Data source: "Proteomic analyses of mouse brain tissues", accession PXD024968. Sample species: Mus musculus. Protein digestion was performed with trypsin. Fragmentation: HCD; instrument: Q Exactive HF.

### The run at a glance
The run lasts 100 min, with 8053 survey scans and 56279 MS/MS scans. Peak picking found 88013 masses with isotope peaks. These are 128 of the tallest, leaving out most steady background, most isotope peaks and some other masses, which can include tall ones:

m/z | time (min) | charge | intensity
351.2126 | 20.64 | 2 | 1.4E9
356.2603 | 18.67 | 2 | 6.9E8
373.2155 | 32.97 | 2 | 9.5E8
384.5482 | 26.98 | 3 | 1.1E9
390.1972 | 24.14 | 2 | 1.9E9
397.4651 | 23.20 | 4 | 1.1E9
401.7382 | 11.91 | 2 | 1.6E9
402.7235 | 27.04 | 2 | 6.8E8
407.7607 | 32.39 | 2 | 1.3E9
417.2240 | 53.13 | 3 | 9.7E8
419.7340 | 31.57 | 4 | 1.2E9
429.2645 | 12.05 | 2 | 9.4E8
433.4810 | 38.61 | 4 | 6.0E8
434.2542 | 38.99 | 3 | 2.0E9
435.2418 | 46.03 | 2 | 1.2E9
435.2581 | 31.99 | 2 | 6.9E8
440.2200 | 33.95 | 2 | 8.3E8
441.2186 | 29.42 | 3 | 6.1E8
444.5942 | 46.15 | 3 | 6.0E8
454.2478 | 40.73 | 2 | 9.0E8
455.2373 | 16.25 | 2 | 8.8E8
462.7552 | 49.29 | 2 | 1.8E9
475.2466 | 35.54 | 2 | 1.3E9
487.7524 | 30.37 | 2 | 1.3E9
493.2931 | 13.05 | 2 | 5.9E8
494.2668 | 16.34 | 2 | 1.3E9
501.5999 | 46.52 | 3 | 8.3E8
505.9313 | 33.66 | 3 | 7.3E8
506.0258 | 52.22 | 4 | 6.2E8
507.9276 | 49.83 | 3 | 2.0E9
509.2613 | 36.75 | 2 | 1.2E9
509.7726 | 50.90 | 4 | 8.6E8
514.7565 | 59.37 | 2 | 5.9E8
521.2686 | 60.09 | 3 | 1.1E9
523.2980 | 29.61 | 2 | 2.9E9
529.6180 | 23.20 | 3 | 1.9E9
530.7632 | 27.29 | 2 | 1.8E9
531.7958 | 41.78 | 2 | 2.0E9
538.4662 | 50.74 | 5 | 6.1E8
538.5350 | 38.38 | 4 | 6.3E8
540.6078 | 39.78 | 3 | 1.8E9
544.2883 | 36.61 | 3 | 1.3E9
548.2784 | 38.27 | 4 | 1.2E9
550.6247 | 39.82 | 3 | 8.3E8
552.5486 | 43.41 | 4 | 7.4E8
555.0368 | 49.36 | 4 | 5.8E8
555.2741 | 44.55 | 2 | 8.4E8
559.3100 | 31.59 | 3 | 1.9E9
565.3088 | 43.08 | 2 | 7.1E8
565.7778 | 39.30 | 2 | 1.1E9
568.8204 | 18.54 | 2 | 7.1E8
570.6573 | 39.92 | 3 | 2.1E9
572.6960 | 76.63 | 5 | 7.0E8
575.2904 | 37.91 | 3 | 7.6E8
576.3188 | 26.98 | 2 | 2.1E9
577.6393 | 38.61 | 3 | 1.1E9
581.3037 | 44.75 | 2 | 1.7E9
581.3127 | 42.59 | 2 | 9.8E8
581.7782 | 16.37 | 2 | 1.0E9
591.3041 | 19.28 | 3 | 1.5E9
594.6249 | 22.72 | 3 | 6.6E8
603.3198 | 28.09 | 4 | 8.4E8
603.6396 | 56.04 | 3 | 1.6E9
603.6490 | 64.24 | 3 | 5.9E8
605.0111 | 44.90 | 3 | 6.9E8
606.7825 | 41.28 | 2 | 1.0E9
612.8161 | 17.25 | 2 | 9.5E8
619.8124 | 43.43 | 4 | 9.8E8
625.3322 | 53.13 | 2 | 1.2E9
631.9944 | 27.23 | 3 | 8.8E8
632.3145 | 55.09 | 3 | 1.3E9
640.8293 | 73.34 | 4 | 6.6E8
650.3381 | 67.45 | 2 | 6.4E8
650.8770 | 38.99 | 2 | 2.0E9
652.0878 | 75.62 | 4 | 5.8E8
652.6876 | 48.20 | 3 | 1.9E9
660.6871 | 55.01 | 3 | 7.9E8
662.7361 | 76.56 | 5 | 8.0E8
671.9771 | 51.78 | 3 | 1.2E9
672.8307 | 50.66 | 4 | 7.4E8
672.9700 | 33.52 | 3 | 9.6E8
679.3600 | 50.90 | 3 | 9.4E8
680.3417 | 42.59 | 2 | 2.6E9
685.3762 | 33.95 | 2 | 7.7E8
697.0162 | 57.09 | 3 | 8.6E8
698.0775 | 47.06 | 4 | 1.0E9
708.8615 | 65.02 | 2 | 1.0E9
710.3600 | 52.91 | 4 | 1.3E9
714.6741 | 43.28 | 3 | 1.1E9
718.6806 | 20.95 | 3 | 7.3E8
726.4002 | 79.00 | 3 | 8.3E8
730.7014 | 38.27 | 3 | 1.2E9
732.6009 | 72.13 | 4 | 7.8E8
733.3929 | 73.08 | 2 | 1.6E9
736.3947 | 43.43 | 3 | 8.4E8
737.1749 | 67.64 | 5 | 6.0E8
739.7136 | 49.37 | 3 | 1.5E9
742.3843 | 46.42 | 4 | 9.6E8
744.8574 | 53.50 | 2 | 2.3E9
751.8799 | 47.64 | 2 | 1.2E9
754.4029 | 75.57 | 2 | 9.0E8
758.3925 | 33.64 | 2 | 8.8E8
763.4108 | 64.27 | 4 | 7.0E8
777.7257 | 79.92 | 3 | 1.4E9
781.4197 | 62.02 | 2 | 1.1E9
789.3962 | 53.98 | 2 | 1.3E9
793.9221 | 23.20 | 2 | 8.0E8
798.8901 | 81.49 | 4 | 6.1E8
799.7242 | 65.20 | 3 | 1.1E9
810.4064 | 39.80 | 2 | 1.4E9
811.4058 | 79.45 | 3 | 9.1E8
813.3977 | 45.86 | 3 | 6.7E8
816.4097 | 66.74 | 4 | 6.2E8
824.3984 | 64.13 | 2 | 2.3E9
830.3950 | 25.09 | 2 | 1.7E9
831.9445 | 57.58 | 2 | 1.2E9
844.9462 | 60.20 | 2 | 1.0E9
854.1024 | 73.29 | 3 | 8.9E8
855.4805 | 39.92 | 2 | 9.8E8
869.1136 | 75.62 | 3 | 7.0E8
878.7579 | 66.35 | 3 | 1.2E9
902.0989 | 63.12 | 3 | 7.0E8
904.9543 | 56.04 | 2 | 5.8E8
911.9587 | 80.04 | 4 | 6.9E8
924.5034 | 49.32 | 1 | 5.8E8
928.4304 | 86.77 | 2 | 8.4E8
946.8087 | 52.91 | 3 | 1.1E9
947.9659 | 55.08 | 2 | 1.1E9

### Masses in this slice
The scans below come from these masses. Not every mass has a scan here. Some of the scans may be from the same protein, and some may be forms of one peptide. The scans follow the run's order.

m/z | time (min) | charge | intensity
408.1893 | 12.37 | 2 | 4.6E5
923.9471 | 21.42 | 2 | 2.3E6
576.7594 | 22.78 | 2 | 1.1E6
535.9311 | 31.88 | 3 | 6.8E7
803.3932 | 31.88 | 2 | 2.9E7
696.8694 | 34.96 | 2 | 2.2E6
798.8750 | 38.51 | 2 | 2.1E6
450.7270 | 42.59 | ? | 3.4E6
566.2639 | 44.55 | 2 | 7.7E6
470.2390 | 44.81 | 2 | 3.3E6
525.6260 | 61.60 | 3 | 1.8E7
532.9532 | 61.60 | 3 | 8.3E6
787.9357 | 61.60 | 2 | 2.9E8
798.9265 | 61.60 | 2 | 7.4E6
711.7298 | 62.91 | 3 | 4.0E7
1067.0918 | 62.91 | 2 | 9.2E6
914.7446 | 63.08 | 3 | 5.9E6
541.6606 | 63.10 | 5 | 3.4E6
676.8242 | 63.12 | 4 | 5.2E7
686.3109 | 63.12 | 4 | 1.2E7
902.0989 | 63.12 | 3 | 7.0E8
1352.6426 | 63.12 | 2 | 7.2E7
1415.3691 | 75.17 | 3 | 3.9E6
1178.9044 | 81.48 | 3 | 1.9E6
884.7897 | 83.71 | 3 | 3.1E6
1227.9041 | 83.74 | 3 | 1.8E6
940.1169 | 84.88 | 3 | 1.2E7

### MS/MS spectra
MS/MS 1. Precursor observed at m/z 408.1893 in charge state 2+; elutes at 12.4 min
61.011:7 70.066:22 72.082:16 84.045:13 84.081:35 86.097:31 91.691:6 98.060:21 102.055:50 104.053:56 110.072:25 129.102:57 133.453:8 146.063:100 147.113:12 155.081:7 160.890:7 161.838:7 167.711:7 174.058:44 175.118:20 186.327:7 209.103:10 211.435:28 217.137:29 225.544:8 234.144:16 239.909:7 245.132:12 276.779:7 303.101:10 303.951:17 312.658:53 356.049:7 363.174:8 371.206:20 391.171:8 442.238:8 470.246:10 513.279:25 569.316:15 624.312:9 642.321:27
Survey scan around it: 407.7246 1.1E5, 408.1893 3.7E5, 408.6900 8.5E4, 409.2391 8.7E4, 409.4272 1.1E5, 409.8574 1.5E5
Ion assignments: 147.11 = y1 +K | 234.14 = y2 +S | 371.21 = y3 +H | 442.24 = y4 +A | 513.28 = y5 +A | 642.32 = y6 +E | 174.06 = b1 +[+42.0106]-M | 303.10 = b2 +E | 129.10 = y1-H2O | 624.31 = y6-H2O | 312.66 = y6-H2O++ | 146.06 = a1 | 209.10 = int AH | 84.05 = Imm-E-H2O | 84.08 = Imm-K-NH3 | 102.06 = Imm-E | 104.05 = Imm-M | 110.07 = Imm-H
Rank 1: [+42.0106]-MEAAHSK (prob. 0.99)
Source protein: Sarcoplasmic/endoplasmic reticulum calcium ATPase 1 (Atp2a1, Q8R429)

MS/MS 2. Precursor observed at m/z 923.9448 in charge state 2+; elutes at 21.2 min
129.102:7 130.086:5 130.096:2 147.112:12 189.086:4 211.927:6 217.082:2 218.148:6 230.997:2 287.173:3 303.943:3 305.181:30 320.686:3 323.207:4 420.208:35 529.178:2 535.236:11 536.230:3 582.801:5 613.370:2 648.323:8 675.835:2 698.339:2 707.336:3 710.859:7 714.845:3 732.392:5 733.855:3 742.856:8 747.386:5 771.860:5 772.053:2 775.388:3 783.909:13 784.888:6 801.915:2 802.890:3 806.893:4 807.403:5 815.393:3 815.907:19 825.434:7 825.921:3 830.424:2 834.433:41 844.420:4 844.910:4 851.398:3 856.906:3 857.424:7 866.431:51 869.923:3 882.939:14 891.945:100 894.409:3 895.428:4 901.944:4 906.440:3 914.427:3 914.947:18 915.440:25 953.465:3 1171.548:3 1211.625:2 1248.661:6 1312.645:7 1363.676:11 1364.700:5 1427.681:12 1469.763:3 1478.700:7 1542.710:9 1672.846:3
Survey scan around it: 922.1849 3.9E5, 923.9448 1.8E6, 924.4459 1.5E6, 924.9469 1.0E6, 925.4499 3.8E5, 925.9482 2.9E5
Ion assignments: 147.11 = y1 +K | 218.15 = y2 +A | 305.18 = y3 +S | 420.21 = y4 +D | 535.24 = y5 +D | 648.32 = y6 +L | 747.39 = y7 +V | 815.91 = y14++ | 866.43 = y15++ +T | 217.08 = b2 +DT | 953.47 = b8 | 1312.65 = b11 +M[+15.9949]VL | 1427.68 = b12 +D | 1542.71 = b13 +D | 771.86 = b13++ | 129.10 = y1-H2O | 130.09 = y1-NH3 | 287.17 = y3-H2O | 830.42 = y8-CH4SO | 1469.76 = y13-CH4SO | 783.91 = y14-CH4SO++ | 806.89 = y14-H2O++ | 834.43 = y15-CH4SO++ | 857.42 = y15-H2O++ | 807.40 = b7-NH3 | 1248.66 = b11-CH4SO | 1363.68 = b12-CH4SO | 1478.70 = b13-CH4SO | 189.09 = a2 | 891.95 = precursor-CH4SO++ | 914.95 = precursor-H2O++ | 915.44 = precursor-NH3++ | 323.21 = int PPK
Rank 1: DTPPKREEM[+15.9949]VLDDSAK (prob. 0.99)
Source protein: Sarcoplasmic/endoplasmic reticulum calcium ATPase 1 (Atp2a1, Q8R429)

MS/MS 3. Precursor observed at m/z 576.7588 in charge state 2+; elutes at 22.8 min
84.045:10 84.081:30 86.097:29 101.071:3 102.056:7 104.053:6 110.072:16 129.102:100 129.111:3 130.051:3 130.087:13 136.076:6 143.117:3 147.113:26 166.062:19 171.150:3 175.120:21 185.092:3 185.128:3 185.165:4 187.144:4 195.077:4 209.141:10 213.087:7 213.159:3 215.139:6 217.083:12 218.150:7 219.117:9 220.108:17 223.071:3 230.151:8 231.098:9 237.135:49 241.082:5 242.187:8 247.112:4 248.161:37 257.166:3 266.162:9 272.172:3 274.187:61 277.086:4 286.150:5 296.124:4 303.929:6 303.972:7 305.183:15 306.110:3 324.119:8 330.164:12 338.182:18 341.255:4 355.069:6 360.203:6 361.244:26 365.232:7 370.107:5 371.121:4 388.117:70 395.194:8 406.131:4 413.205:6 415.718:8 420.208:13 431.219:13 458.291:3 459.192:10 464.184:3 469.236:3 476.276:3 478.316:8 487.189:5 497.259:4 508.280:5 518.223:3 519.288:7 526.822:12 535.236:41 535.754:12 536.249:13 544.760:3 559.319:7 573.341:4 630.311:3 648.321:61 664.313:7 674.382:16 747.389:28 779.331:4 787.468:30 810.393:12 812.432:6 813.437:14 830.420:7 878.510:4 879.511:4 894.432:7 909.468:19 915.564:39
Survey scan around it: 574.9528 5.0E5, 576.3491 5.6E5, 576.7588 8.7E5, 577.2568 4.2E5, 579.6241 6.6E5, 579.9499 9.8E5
Against scan 2, the neutral mass is about 694.37 Da lighter. Recurring here: scan 2's y1, y2, y3, y4, y5, y6 and y7.
Ion assignments: 147.11 = y1 +K | 218.15 = y2 +A | 305.18 = y3 +S | 420.21 = y4 +D | 535.24 = y5 +D | 648.32 = y6 +L | 747.39 = y7 +V | 894.43 = y8 +M[+15.9949] | 406.13 = b3 +EEM[+15.9949] | 129.10 = y1-H2O | 130.09 = y1-NH3 | 630.31 = y6-H2O | 241.08 = b2-H2O | 388.12 = b3-H2O | 487.19 = b4-H2O | 102.06 = a1 | 231.10 = a2 | 544.76 = precursor-CH4SO++ | 84.05 = Imm-E-H2O | 84.08 = Imm-K-NH3 | 86.10 = Imm-L/I | 104.05 = Imm-M
Rank 1: EEM[+15.9949]VLDDSAK (prob. 0.99)
Source protein: Sarcoplasmic/endoplasmic reticulum calcium ATPase 1 (Atp2a1, Q8R429)

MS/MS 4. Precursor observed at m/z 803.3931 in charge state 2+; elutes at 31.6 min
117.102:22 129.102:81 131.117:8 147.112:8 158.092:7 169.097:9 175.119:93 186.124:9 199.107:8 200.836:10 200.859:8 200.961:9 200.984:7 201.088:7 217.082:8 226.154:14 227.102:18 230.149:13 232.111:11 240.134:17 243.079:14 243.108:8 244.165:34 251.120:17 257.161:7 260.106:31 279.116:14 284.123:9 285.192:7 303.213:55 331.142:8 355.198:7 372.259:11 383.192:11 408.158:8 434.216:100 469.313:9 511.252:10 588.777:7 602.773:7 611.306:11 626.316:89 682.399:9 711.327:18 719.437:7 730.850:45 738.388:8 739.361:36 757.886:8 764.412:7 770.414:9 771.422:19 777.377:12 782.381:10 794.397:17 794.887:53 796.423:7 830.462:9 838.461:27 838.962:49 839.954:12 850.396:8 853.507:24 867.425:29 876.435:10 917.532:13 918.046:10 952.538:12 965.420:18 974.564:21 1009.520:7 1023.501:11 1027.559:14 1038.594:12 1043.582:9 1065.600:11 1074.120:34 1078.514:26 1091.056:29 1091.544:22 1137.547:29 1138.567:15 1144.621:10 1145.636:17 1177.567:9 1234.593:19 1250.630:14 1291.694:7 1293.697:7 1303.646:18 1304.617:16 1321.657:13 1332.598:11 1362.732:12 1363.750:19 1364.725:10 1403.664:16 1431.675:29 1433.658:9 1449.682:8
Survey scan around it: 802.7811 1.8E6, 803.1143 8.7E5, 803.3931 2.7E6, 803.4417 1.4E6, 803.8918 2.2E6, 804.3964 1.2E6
Ion assignments: 175.12 = y1 +R | 711.33 = y5 | 867.43 = y6 +R | 626.32 = y10++ | 511.25 = b6 | 739.36 = b8 +ID | 1332.60 = b12 | 1431.68 = b13 +V | 158.09 = y1-NH3 | 257.16 = y2-NH3 | 850.40 = y6-NH3 | 965.42 = y7-NH3 | 1078.51 = y8-NH3 | 1234.59 = y10-NH3 | 730.85 = y12-NH3++ | 794.89 = precursor-NH3++ | 284.12 = int PEG | 383.19 = int PEGV | 611.31 = int PEGVID
Rank 1: GAPEGVIDRC[+57.0215]NYVR (prob. 0.90)
Source protein: Sarcoplasmic/endoplasmic reticulum calcium ATPase 1 (Atp2a1, Q8R429)

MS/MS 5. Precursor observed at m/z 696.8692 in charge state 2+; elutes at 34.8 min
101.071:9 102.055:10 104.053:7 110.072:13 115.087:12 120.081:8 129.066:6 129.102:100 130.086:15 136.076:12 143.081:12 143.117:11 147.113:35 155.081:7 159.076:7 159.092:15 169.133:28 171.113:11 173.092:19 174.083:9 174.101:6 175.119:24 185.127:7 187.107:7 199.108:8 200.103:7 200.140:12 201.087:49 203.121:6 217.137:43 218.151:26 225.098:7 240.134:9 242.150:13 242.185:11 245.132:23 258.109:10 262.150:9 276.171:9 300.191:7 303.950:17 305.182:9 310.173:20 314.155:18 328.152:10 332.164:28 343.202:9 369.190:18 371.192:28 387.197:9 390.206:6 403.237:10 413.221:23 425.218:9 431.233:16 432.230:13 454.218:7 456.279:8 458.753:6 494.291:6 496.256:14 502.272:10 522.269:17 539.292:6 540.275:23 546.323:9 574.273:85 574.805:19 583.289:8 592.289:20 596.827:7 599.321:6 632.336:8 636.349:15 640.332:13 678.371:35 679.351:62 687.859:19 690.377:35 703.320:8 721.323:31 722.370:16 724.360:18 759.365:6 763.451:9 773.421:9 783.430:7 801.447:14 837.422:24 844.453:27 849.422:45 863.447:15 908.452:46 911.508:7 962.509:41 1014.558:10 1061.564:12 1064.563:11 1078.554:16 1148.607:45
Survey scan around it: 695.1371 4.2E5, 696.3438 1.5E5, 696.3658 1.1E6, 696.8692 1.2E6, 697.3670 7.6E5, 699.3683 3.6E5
Ion assignments: 175.12 = y1 +R | 390.21 = y4 +GTG | 592.29 = y5 +W[+15.9949] | 721.32 = y6 +E | 849.42 = y7 +K | 425.22 = y7++ | 962.51 = y8 +I | 1061.56 = y9 +V | 1148.61 = y10 +S | 574.81 = y10++ | 640.33 = y11++ +M | 245.13 = b2 +IM | 332.16 = b3 +S | 431.23 = b4 +V | 801.45 = b7 +IKE | 502.27 = b8++ +W[+15.9949] | 574.27 = y5-H2O | 703.32 = y6-H2O | 314.16 = b3-H2O | 413.22 = b4-H2O | 783.43 = b7-H2O | 522.27 = b9-NH3++ | 217.14 = a2 | 403.24 = a4 | 687.86 = precursor-H2O++ | 300.19 = int SVI | 102.06 = Imm-E | 104.05 = Imm-M | 159.09 = Imm-W
Rank 1: IMSVIKEW[+15.9949]GTGR (prob. 0.90)
Source protein: Sarcoplasmic/endoplasmic reticulum calcium ATPase 1 (Atp2a1, Q8R429)

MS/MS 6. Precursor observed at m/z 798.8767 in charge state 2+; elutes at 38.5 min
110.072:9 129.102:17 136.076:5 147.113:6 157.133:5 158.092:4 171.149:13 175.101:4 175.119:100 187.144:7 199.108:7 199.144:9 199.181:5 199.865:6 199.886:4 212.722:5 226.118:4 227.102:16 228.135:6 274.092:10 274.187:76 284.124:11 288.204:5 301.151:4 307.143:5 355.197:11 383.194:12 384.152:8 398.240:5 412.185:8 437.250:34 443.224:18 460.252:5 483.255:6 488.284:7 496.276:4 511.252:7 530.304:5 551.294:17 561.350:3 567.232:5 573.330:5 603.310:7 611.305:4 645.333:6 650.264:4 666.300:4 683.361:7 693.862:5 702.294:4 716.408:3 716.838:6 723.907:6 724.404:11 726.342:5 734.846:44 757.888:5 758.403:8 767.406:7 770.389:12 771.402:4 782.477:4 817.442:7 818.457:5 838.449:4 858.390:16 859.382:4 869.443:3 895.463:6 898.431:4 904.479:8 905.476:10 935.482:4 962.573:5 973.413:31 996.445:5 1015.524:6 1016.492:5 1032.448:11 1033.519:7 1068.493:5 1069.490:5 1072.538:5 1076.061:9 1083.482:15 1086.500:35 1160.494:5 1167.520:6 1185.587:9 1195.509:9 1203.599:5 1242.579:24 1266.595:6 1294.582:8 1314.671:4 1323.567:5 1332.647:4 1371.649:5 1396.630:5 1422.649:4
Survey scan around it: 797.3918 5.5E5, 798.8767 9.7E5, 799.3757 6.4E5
Relative to scan 4, the neutral mass is about 9.03 Da lighter. Recurring here: scan 4's b6 and y1. Shifted by that mass: that scan's b12 to 1323.57, b13 to 1422.65, y5 to 702.29, y6 to 858.39.
Ion assignments: 175.12 = y1 +R | 274.19 = y2 +V | 437.25 = y3 +Y | 551.29 = y4 +N | 702.29 = y5 +C[+47.9847] | 858.39 = y6 +R | 973.41 = y7 +D | 1086.50 = y8 +I | 1185.59 = y9 +V | 1242.58 = y10 +G | 1371.65 = y11 +E | 734.85 = y12++ +P | 226.12 = b3 +GAP | 412.19 = b5 +EG | 511.25 = b6 +V | 895.46 = b9 +IDR | 1160.49 = b11 +C[+47.9847]N | 1323.57 = b12 +Y | 1422.65 = b13 +V | 158.09 = y1-NH3 | 1068.49 = y8-H2O | 1069.49 = y8-NH3 | 726.34 = y12-NH3++ | 483.26 = a6 | 199.11 = int PE-CO | 227.10 = int PE | 284.12 = int PEG | 383.19 = int PEGV | 496.28 = int PEGVI | 611.31 = int PEGVID | 136.08 = Imm-Y
Rank 1: GAPEGVIDRC[+47.9847]NYVR (prob. 0.90)
Source protein: Sarcoplasmic/endoplasmic reticulum calcium ATPase 1 (Atp2a1, Q8R429)

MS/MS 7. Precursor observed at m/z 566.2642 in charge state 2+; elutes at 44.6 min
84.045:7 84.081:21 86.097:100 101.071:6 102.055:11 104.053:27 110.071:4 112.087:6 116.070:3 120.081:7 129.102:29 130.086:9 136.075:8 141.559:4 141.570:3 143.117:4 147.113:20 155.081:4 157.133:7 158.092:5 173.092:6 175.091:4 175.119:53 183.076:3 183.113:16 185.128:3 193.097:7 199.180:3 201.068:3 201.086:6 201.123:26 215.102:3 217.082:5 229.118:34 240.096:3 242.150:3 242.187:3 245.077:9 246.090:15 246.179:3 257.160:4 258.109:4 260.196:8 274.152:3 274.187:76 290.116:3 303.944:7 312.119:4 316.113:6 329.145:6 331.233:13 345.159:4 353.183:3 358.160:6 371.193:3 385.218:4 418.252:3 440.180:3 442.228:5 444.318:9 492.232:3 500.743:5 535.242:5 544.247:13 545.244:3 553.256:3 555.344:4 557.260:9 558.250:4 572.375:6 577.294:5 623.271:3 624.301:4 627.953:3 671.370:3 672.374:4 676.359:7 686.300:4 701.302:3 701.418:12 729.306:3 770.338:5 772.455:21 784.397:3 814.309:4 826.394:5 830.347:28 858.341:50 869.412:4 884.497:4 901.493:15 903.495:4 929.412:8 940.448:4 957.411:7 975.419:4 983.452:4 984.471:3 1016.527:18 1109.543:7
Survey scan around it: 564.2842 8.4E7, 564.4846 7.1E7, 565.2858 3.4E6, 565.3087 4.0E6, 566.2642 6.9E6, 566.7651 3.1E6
Ion assignments: 175.12 = y1 +R | 274.19 = y2 +V | 500.74 = y8++ | 246.09 = b2 +MN | 345.16 = b3 +V | 492.23 = b4 +F | 858.34 = b7 +NTE[+21.9819] | 957.41 = b8 +V | 158.09 = y1-NH3 | 257.16 = y2-NH3 | 623.27 = y5-NH3 | 770.34 = y6-NH3 | 869.41 = y7-NH3 | 983.45 = y8-NH3 | 830.35 = a7 | 929.41 = a8 | 557.26 = precursor-H2O++ | 104.05 = Imm-M | 112.09 = Imm-R-NH3 | 120.08 = Imm-F
Rank 1: MNVFNTEVR, carrying a sodium ion in place of a proton (+21.982 Da) at an undetermined site (prob. 0.90)
Source protein: Sarcoplasmic/endoplasmic reticulum calcium ATPase 1 (Atp2a1, Q8R429)

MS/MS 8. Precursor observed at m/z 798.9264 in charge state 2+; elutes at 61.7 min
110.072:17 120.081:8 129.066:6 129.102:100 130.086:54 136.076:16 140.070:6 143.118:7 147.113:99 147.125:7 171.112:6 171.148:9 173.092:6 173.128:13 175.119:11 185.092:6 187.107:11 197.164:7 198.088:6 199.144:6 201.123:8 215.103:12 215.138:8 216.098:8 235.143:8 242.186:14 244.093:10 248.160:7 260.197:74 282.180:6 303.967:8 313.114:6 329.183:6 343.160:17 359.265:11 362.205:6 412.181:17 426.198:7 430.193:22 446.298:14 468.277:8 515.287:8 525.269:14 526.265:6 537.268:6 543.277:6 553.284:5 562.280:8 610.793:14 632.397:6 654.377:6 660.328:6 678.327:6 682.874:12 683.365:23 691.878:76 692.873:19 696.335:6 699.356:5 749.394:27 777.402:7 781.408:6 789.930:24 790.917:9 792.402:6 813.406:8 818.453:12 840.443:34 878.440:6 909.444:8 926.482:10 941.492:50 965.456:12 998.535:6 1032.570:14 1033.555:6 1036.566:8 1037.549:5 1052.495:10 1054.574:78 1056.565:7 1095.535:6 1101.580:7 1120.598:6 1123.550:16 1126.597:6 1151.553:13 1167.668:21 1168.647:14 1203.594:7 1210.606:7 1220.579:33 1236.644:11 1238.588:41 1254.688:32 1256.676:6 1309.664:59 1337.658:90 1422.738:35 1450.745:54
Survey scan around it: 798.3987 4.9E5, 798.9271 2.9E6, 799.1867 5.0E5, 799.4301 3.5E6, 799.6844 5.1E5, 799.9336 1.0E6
Ion assignments: 147.11 = y1 +K | 260.20 = y2 +I | 359.27 = y3 +V | 446.30 = y4 +S | 632.40 = y6 +SV | 840.44 = y8 +GE[+21.9819] | 941.49 = y9 +T | 1054.57 = y10 +L | 1167.67 = y11 +I | 1254.69 = y12 +S | 691.88 = y13++ +Q | 749.39 = y14++ +D | 215.10 = b2 +VD | 343.16 = b3 +Q | 430.19 = b4 +S | 543.28 = b5 +I | 965.46 = b9 | 1052.50 = b10 +S | 1151.55 = b11 +V | 1238.59 = b12 +S | 1337.66 = b13 +V | 1450.75 = b14 +I | 129.10 = y1-H2O | 130.09 = y1-NH3 | 242.19 = y2-H2O | 1036.57 = y10-H2O | 1037.55 = y10-NH3 | 682.87 = y13-H2O++ | 683.37 = y13-NH3++ | 412.18 = b4-H2O | 525.27 = b5-H2O | 1220.58 = b12-H2O | 187.11 = a2 | 1309.66 = a13 | 1422.74 = a14 | 173.13 = int SI-CO | 198.09 = int QS-H2O | 201.12 = int SI | 215.14 = int LT | 216.10 = int QS | 244.09 = int DQ | 329.18 = int QSI
Rank 1: VDQSILTGESVSVIK, carrying a sodium ion in place of a proton (+21.982 Da) at an undetermined site (prob. 0.90)
Source protein: Sarcoplasmic/endoplasmic reticulum calcium ATPase 1 (Atp2a1, Q8R429) (or a close relative)

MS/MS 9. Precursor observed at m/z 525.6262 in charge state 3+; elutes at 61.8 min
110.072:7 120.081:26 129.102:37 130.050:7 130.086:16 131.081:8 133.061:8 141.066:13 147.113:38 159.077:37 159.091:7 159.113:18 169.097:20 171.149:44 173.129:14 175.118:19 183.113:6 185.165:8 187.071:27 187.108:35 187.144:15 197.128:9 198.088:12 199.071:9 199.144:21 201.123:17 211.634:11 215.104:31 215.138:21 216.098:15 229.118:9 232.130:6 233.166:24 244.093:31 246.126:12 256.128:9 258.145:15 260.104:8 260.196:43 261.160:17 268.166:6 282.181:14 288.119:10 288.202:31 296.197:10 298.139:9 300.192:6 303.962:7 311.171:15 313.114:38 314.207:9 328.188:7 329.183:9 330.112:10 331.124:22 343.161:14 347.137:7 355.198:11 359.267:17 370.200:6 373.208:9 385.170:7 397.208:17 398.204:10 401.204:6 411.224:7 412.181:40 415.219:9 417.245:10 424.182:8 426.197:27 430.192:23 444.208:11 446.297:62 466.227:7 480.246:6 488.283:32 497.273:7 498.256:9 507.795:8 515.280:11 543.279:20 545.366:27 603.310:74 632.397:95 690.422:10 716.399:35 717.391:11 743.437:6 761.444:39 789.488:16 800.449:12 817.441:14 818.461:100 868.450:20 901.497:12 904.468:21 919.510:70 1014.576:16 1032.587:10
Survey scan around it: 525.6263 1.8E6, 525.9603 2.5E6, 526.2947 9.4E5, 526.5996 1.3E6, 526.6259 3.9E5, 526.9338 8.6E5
Compared with scan 8, the neutral mass is about 21.98 Da lighter. Recurring here: scan 8's b3, b4, b5, y1, y2, y3, y4 and y6. Shifted by that mass: that scan's y8 to 818.46, y9 to 919.51, y10 to 1032.59.
Ion assignments: 147.11 = y1 +K | 260.20 = y2 +I | 359.27 = y3 +V | 446.30 = y4 +S | 545.37 = y5 +V | 632.40 = y6 +S | 761.44 = y7 +E | 818.46 = y8 +G | 919.51 = y9 +T | 1032.59 = y10 +L | 215.10 = b2 +VD | 343.16 = b3 +Q | 430.19 = b4 +S | 543.28 = b5 +I | 129.10 = y1-H2O | 130.09 = y1-NH3 | 215.14 = y4-NH3++ | 800.45 = y8-H2O | 901.50 = y9-H2O | 1014.58 = y10-H2O | 507.80 = y10-H2O++ | 412.18 = b4-H2O | 187.11 = a2 | 515.28 = a5 | 282.18 = int SVI-H2O | 288.12 = int TGE | 296.20 = int SIL-H2O | 300.19 = int SVI | 311.17 = int QSI-H2O | 313.11 = int DQS-H2O | 314.21 = int SIL | 329.18 = int QSI | 331.12 = int DQS | 373.21 = int SVSV | 401.20 = int LTGE | 444.21 = int DQSI
Rank 1: VDQSILTGESVSVIK (prob. 0.99)
Source protein: Sarcoplasmic/endoplasmic reticulum calcium ATPase 1 (Atp2a1, Q8R429) (or a close relative)
Probably co-isolated: VVESMQSTLDAEIR/3 at m/z 526.60, with 175.12 = y1 | 199.14 = b2 | 288.20 = y2 | 328.19 = b3 | 415.22 = b4 | 417.25 = y3 | 488.28 = y4 | 603.31 = y5 | 817.44 = y7 | 904.47 = y8

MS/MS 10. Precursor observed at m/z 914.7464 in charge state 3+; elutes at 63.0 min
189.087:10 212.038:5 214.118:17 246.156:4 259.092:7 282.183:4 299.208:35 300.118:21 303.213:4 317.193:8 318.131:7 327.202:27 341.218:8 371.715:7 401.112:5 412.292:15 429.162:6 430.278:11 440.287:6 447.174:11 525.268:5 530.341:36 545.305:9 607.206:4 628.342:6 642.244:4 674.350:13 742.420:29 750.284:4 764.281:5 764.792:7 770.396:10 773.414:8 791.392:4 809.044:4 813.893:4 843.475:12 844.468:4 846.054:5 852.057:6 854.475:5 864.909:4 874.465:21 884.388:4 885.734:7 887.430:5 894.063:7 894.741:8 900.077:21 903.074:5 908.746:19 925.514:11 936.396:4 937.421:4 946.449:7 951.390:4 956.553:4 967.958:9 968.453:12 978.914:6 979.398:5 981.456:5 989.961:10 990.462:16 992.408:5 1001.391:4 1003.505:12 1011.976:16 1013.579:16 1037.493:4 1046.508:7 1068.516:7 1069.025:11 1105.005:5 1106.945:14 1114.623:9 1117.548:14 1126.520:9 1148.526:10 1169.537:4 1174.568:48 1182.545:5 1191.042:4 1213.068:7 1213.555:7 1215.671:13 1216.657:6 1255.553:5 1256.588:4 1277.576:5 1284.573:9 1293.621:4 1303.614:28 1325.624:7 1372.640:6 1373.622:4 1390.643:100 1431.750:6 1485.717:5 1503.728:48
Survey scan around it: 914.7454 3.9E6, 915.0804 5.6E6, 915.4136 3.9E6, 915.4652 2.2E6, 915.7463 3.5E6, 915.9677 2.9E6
Ion assignments: 303.21 = y2 +KR | 530.34 = y4 +QV | 742.42 = y6 +PD | 371.72 = y6++ | 843.48 = y7 +T | 956.55 = y8 +L | 1013.58 = y9 +G | 1114.62 = y10 +T | 1215.67 = y11 +T | 968.45 = y17++ | 1011.98 = y18++ +S | 1068.52 = y19++ +L | 1148.53 = y20++ +C[+57.0215] | 1213.07 = y21++ +E | 809.04 = y21+++ | 1277.58 = y22++ +E | 852.06 = y22+++ | 885.73 = y23+++ +T | 189.09 = b2 +ST | 318.13 = b3 +E | 447.17 = b4 +E | 607.21 = b5 +C[+57.0215] | 1284.57 = b23++ | 628.34 = y5-NH3 | 300.12 = b3-H2O | 429.16 = b4-H2O | 1255.55 = b11-H2O | 908.75 = precursor-H2O+++ | 1069.03 = y19++ isotope
Rank 1: STEEC[+57.0215]LSYFGVSETTGLTPDQVKR plus a calcium ion in place of two protons (+37.947 Da), site not determined (prob. 0.90)
Source protein: Sarcoplasmic/endoplasmic reticulum calcium ATPase 1 (Atp2a1, Q8R429)

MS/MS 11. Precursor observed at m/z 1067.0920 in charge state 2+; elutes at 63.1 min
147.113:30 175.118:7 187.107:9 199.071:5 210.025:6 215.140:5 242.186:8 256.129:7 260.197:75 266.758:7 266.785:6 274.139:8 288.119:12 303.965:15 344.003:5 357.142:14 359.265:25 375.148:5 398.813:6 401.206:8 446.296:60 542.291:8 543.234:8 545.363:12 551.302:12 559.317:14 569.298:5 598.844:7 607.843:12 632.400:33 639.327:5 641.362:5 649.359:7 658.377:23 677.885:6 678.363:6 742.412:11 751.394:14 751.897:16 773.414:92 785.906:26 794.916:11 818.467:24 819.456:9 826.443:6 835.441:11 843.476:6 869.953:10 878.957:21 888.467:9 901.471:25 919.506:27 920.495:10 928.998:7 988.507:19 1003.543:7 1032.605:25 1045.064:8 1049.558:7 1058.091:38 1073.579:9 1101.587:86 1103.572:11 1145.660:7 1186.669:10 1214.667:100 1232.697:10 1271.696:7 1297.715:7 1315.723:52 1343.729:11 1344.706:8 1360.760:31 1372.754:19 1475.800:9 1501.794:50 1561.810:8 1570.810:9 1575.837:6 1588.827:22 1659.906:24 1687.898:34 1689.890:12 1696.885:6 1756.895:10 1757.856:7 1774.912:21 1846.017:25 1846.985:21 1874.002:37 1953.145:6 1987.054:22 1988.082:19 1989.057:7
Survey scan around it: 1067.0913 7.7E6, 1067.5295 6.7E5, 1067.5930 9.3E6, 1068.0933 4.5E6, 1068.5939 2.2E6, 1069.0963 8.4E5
Against scan 9, this peptide measures about 558.31 Da heavier. The peaks in common include that scan's y2, y3, y4, y5, y6, y8, y9 and y10. Moved by the same mass: scan 9's b2 to 773.41 (b7 here), b3 to 901.47 (b8 here), b4 to 988.51 (b9 here), b5 to 1101.59 (b10 here).
Ion assignments: 147.11 = y1 +K | 260.20 = y2 +I | 359.27 = y3 +V | 446.30 = y4 +S | 545.36 = y5 +V | 632.40 = y6 +S | 818.47 = y8 +GE | 919.51 = y9 +T | 1032.61 = y10 +L | 1145.66 = y11 +I | 1232.70 = y12 +S | 1360.76 = y13 +Q | 1475.80 = y14 +D | 559.32 = b5 | 658.38 = b6 +V | 773.41 = b7 +D | 901.47 = b8 +Q | 988.51 = b9 +S | 1101.59 = b10 +I | 551.30 = b10++ | 1214.67 = b11 +L | 607.84 = b11++ | 1315.72 = b12 +T | 1372.75 = b13 +G | 1501.79 = b14 +E | 751.39 = b14++ | 1588.83 = b15 +S | 794.92 = b15++ | 1687.90 = b16 +V | 1774.91 = b17 +S | 1874.00 = b18 +V | 1987.05 = b19 +I | 242.19 = y2-H2O | 1343.73 = y13-NH3 | 542.29 = b5-NH3 | 641.36 = b6-NH3 | 598.84 = b11-H2O++ | 1297.72 = b12-H2O | 649.36 = b12-H2O++ | 678.36 = b13-NH3++ | 1570.81 = b15-H2O | 785.91 = b15-H2O++ | 835.44 = b16-H2O++ | 1756.90 = b17-H2O | 878.96 = b17-H2O++ | 929.00 = b18-NH3++ | 1058.09 = precursor-H2O++ | 187.11 = int SV | 215.14 = int TL | 256.13 = int SVS-H2O | 274.14 = int SVS | 288.12 = int TGE | 375.15 = int TGES | 751.90 = b14++ isotope
Rank 1: STTLRVDQSILTGESVSVIK (prob. 0.99)
Source protein: Sarcoplasmic/endoplasmic reticulum calcium ATPase 1 (Atp2a1, Q8R429) (or a close relative)

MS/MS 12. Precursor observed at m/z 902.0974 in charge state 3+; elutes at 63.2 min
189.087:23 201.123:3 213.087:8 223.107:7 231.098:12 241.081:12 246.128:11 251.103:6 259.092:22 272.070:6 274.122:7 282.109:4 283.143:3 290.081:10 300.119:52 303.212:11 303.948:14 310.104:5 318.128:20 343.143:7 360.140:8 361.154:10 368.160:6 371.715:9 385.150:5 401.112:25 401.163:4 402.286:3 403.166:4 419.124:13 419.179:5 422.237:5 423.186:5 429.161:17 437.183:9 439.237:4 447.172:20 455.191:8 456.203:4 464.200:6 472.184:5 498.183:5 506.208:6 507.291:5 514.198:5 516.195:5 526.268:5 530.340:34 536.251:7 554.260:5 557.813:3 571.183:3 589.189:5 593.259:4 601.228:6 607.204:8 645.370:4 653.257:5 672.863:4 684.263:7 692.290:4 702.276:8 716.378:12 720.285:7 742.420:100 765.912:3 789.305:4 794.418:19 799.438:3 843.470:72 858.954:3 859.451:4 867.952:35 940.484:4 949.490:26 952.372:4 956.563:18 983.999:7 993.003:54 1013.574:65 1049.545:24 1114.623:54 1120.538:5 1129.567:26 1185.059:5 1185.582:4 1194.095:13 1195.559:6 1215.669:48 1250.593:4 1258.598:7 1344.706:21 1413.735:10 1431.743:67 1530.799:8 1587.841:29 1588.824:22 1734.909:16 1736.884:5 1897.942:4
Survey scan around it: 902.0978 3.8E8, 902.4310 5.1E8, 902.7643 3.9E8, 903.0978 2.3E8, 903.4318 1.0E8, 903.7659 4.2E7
Compared with scan 10, the neutral mass is about 37.95 Da lighter. Recurring here: scan 10's y4, y6, y6++, y7, y8, y9, y10 and y11. Shifted by that mass, divided by the ion's charge: scan 10's y17++ to 949.49, y18++ to 993.00, y19++ to 1049.55, y20++ to 1129.57, y21++ to 1194.10.
Ion assignments: 303.21 = y2 +KR | 402.29 = y3 +V | 530.34 = y4 +Q | 645.37 = y5 +D | 742.42 = y6 +P | 371.72 = y6++ | 843.47 = y7 +T | 422.24 = y7++ | 956.56 = y8 +L | 1013.57 = y9 +G | 507.29 = y9++ | 1114.62 = y10 +T | 557.81 = y10++ | 1215.67 = y11 +T | 1344.71 = y12 +E | 672.86 = y12++ | 1431.74 = y13 +S | 716.38 = y13++ | 1530.80 = y14 +V | 765.91 = y14++ | 1587.84 = y15 +G | 794.42 = y15++ | 1734.91 = y16 +F | 867.95 = y16++ | 1897.94 = y17 +Y | 949.49 = y17++ | 993.00 = y18++ +S | 1049.55 = y19++ +L | 1129.57 = y20++ +C[+57.0215] | 1194.10 = y21++ +E | 1258.60 = y22++ +E | 189.09 = b2 +ST | 318.13 = b3 +E | 447.17 = b4 +E | 607.20 = b5 +C[+57.0215] | 720.29 = b6 +L | 1413.74 = y13-H2O | 858.95 = y16-H2O++ | 859.45 = y16-NH3++ | 940.48 = y17-H2O++ | 984.00 = y18-H2O++ | 1120.54 = y20-H2O++ | 1185.06 = y21-H2O++ | 1185.58 = y21-NH3++ | 300.12 = b3-H2O | 429.16 = b4-H2O | 589.19 = b5-H2O | 702.28 = b6-H2O | 789.31 = b7-H2O | 952.37 = b8-H2O | 419.18 = a4 | 692.29 = a6 | 201.12 = int LS | 213.09 = int PD | 223.11 = int SY-CO | 231.10 = int TE | 241.08 = int EE-H2O | 246.13 = int C[+57.0215]L-CO | 251.10 = int SY | 259.09 = int EE | 272.07 = int EC[+57.0215]-H2O | 274.12 = int C[+57.0215]L | 290.08 = int EC[+57.0215] | 343.14 = int C[+57.0215]LS-H2O | 360.14 = int TEE | 361.15 = int C[+57.0215]LS | 368.16 = int YFG | 401.11 = int EEC[+57.0215]-H2O | 403.17 = int EC[+57.0215]L | 419.12 = int EEC[+57.0215] | 455.19 = int SYFG
Rank 1: STEEC[+57.0215]LSYFGVSETTGLTPDQVKR (prob. 0.99)
Source protein: Sarcoplasmic/endoplasmic reticulum calcium ATPase 1 (Atp2a1, Q8R429)

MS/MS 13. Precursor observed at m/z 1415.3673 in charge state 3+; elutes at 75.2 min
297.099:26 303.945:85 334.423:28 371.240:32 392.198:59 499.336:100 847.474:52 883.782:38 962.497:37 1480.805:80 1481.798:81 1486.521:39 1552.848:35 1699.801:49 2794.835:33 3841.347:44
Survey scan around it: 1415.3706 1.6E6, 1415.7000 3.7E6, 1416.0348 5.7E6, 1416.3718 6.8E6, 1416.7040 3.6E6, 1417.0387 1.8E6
Ion assignments: 371.24 = y3 +PVR | 499.34 = y4 +K | 1480.81 = y13 | 392.20 = b3 +MFI | 847.47 = b7 | 962.50 = b8 +D | 1481.80 = y13 isotope
Rank 1: MFIIDKVDGDVC[+57.0215]SLNEFSITGSTYAPEGEVLKNDKPVR (prob. 0.60)
Source protein: Sarcoplasmic/endoplasmic reticulum calcium ATPase 1 (Atp2a1, Q8R429), if the peptide is right

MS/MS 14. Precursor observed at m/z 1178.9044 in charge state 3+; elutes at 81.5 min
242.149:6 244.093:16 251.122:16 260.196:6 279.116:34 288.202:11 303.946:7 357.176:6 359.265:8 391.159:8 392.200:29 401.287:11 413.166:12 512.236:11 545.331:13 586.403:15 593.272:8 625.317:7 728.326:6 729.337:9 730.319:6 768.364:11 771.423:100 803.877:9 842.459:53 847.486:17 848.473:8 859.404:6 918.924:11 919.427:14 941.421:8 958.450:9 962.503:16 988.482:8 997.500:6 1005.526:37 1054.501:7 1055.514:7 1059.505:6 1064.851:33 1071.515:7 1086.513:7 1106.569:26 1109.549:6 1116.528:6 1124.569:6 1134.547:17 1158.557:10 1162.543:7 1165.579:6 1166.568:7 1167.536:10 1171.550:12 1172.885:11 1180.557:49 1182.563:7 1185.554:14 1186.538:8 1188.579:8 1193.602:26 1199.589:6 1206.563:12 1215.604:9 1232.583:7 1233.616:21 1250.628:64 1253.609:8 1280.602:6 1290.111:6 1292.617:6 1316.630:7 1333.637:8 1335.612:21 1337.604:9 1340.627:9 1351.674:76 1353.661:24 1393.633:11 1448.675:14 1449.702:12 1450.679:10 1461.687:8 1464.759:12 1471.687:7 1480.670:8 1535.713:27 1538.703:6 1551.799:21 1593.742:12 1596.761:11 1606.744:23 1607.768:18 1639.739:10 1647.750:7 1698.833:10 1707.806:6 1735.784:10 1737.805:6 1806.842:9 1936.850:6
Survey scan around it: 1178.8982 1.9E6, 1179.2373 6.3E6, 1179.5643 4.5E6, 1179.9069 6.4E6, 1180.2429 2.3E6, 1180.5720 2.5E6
Ion assignments: 260.20 = y2 +LK | 359.27 = y3 +V | 545.33 = y5 +GE | 771.42 = y7 +PE | 842.46 = y8 +A | 1005.53 = y9 +Y | 1106.57 = y10 +T | 1193.60 = y11 +S | 1250.63 = y12 +G | 1351.67 = y13 +T | 1464.76 = y14 +I | 1551.80 = y15 +S | 1698.83 = y16 +F | 1071.52 = y20++ | 279.12 = b2 +MF | 392.20 = b3 +I | 847.49 = b7 | 962.50 = b8 +D | 1134.55 = b10 +GD | 1233.62 = b11 +V | 1393.63 = b12 +C[+57.0215] | 1480.67 = b13 +S | 1593.74 = b14 +L | 1707.81 = b15 +N | 918.92 = b16++ +E | 1171.55 = b21++ | 988.48 = y9-NH3 | 1335.61 = y25-H2O++ | 1449.70 = y27-NH3++ | 1116.53 = b10-H2O | 1215.60 = b11-H2O | 1162.54 = b21-H2O++ | 1206.56 = b22-NH3++ | 251.12 = a2 | 1172.89 = precursor-H2O+++ | 244.09 = int NE | 357.18 = int LNE | 391.16 = int NEF | 413.17 = int PEGE | 512.24 = int PEGEV | 625.32 = int PEGEVL | 919.43 = b16++ isotope
Rank 1: MFIIDKVDGDVC[+57.0215]SLNEFSITGSTYAPEGEVLK (prob. 0.99)
Source protein: Sarcoplasmic/endoplasmic reticulum calcium ATPase 1 (Atp2a1, Q8R429)

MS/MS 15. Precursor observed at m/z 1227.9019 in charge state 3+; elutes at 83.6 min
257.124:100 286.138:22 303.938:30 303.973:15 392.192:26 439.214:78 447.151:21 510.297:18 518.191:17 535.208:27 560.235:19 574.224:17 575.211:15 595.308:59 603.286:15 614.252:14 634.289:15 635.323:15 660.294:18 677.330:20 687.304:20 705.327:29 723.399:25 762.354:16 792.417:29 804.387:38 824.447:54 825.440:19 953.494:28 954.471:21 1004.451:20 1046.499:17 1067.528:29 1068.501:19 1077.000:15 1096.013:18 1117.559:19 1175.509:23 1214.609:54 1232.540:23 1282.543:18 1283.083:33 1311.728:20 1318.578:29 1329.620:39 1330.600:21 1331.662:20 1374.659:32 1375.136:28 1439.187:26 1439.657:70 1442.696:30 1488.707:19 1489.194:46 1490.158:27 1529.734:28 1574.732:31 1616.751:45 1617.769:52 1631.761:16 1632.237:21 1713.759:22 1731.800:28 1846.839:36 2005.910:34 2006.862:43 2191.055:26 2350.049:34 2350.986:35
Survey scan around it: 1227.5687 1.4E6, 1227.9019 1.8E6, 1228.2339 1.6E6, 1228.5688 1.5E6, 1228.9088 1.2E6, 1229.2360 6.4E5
Ion assignments: 439.21 = y3 +YEK | 595.31 = y5 +GV | 723.40 = y6 +K | 824.45 = y7 +T | 953.49 = y8 +E | 1067.53 = y9 +N | 1214.61 = y10 +F | 1329.62 = y11 +D | 1442.70 = y12 +L | 1529.73 = y13 +S | 1616.75 = y14 +S | 1731.80 = y15 +D | 1846.84 = y16 +N[+0.9840] | 2006.86 = y17 +C[+57.0215] | 1096.01 = y19++ +AL | 2350.99 = y20 +C[+57.0215] | 1232.54 = y21++ +I | 1283.08 = y22++ +T | 1318.58 = y23++ +A | 1375.14 = y24++ +L | 1439.66 = y25++ +E | 1489.19 = y26++ +V | 1631.76 = y29++ +DGL | 257.12 = b3 +AGQ | 535.21 = b5 +YD | 705.33 = b7 +GL | 804.39 = b8 +V | 1046.50 = b10 +EL | 1117.56 = b11 +A | 1331.66 = b13 +TI | 518.19 = b5-NH3 | 574.22 = b6-H2O | 575.21 = b6-NH3 | 687.30 = b7-H2O | 286.14 = int DGL
Rank 1: AGQYDGLVELATIC[+57.0215]ALC[+57.0215]N[+0.9840]DSSLDFNETKGVYEK (prob. 0.98)
Source protein: Sarcoplasmic/endoplasmic reticulum calcium ATPase 1 (Atp2a1, Q8R429)

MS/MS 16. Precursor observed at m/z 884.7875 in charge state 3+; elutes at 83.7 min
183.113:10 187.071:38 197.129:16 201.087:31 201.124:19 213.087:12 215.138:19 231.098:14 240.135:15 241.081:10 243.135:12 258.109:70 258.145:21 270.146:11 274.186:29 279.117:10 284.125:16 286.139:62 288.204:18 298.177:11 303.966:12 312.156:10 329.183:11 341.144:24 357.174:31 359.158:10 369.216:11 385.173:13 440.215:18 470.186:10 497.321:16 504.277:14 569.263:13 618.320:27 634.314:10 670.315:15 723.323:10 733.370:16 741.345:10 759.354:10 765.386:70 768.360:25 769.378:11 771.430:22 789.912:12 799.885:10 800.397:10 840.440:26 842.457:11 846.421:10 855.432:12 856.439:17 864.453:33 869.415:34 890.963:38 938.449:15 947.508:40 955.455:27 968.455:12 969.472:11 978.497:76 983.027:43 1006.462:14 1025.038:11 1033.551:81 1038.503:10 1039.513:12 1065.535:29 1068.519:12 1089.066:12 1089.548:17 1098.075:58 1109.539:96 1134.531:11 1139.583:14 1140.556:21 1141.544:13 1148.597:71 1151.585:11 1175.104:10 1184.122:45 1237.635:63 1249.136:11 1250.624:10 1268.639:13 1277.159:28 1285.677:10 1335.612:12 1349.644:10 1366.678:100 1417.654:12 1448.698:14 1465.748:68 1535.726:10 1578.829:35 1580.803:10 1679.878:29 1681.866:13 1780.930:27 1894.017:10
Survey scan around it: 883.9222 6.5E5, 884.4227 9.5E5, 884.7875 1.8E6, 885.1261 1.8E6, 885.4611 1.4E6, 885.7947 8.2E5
Ion assignments: 274.19 = y2 +VR | 504.28 = y4 +TE | 618.32 = y5 +N | 765.39 = y6 +F | 864.45 = y7 +V | 978.50 = y8 +N | 1109.54 = y9 +M | 1237.64 = y10 +K | 1366.68 = y11 +E | 1465.75 = y12 +V | 733.37 = y12++ | 1578.83 = y13 +L | 789.91 = y13++ | 1679.88 = y14 +T | 840.44 = y14++ | 1780.93 = y15 +T | 890.96 = y15++ | 1894.02 = y16 +L | 947.51 = y16++ | 983.03 = y17++ +A | 1033.55 = y18++ +T | 1098.08 = y19++ +E | 1148.60 = y20++ +T | 1184.12 = y21++ +A | 1277.16 = y23++ +GE | 286.14 = b3 +VGE | 357.17 = b4 +A | 759.35 = b8 | 1349.64 = y11-NH3 | 1448.70 = y12-NH3 | 1025.04 = y18-NH3++ | 1089.07 = y19-H2O++ | 1089.55 = y19-NH3++ | 1139.58 = y20-H2O++ | 1175.10 = y21-H2O++ | 1268.64 = y23-NH3++ | 440.22 = b5-H2O | 569.26 = b6-H2O | 670.32 = b7-H2O | 741.35 = b8-H2O | 258.15 = a3 | 329.18 = a4 | 187.07 = int GE | 197.13 = int LT-H2O | 201.09 = int EA | 213.09 = int TE-H2O | 215.14 = int LT | 231.10 = int TE | 258.11 = int GEA | 359.16 = int GEAT
Rank 1: VGEATETALTTLVEKMNVFNTEVR (prob. 0.99)
Source protein: Sarcoplasmic/endoplasmic reticulum calcium ATPase 1 (Atp2a1, Q8R429)

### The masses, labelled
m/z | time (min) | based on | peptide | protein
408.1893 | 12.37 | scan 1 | [+42.0106]-MEAAHSK | Atp2a1
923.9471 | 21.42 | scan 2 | DTPPKREEM[+15.9949]VLDDSAK | Atp2a1
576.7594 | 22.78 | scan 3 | EEM[+15.9949]VLDDSAK | Atp2a1
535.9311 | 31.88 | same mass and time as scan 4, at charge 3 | GAPEGVIDRC[+57.0215]NYVR | Atp2a1
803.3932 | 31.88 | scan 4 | GAPEGVIDRC[+57.0215]NYVR | Atp2a1
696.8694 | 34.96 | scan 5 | IMSVIKEW[+15.9949]GTGR | Atp2a1
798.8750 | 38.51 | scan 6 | GAPEGVIDRC[+47.9847]NYVR | Atp2a1
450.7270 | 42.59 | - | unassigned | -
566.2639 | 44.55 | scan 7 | MNVFNTEVR plus a sodium ion in place of a proton (+21.982 Da), site not determined | Atp2a1
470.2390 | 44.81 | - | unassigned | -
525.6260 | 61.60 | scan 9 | VDQSILTGESVSVIK | Atp2a1 (or a close relative)
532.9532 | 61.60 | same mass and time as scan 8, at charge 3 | VDQSILTGESVSVIK plus a sodium ion in place of a proton (+21.982 Da), site not determined | Atp2a1 (or a close relative)
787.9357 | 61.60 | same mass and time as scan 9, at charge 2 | VDQSILTGESVSVIK | Atp2a1 (or a close relative)
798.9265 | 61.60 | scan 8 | VDQSILTGESVSVIK + a sodium ion in place of a proton (+21.982 Da) (site open) | Atp2a1 (or a close relative)
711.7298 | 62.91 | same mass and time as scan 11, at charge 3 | STTLRVDQSILTGESVSVIK | Atp2a1 (or a close relative)
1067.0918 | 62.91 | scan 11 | STTLRVDQSILTGESVSVIK | Atp2a1 (or a close relative)
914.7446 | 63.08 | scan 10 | STEEC[+57.0215]LSYFGVSETTGLTPDQVKR with a calcium ion in place of two protons (+37.947 Da); the site is not settled | Atp2a1
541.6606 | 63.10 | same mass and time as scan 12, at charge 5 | STEEC[+57.0215]LSYFGVSETTGLTPDQVKR | Atp2a1
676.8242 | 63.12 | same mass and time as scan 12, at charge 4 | STEEC[+57.0215]LSYFGVSETTGLTPDQVKR | Atp2a1
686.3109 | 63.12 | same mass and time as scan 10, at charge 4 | STEEC[+57.0215]LSYFGVSETTGLTPDQVKR and a calcium ion in place of two protons (+37.947 Da), position not fixed by the fragments | Atp2a1
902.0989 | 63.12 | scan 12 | STEEC[+57.0215]LSYFGVSETTGLTPDQVKR | Atp2a1
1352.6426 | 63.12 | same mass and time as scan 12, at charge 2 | STEEC[+57.0215]LSYFGVSETTGLTPDQVKR | Atp2a1
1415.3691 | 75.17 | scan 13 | MFIIDKVDGDVC[+57.0215]SLNEFSITGSTYAPEGEVLKNDKPVR (uncertain) | Atp2a1, if the peptide is right
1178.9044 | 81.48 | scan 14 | MFIIDKVDGDVC[+57.0215]SLNEFSITGSTYAPEGEVLK | Atp2a1
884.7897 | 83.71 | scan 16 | VGEATETALTTLVEKMNVFNTEVR | Atp2a1
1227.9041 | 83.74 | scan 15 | AGQYDGLVELATIC[+57.0215]ALC[+57.0215]N[+0.9840]DSSLDFNETKGVYEK | Atp2a1
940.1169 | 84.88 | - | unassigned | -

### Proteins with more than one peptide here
- Scans 1, 2, 3, 4, 5, 6, 7, 8, 9, 10, 11, 12, 14, 15 and 16: 12 peptides of Sarcoplasmic/endoplasmic reticulum calcium ATPase 1 (Atp2a1, Q8R429). These scans cover residues 1-31, 170-189, 366-397, 404-460, 516-529, 545-556 and 568-583 of its 994 residues. 2 of the peptides could also come from a close relative. Scan 13 may belong here too.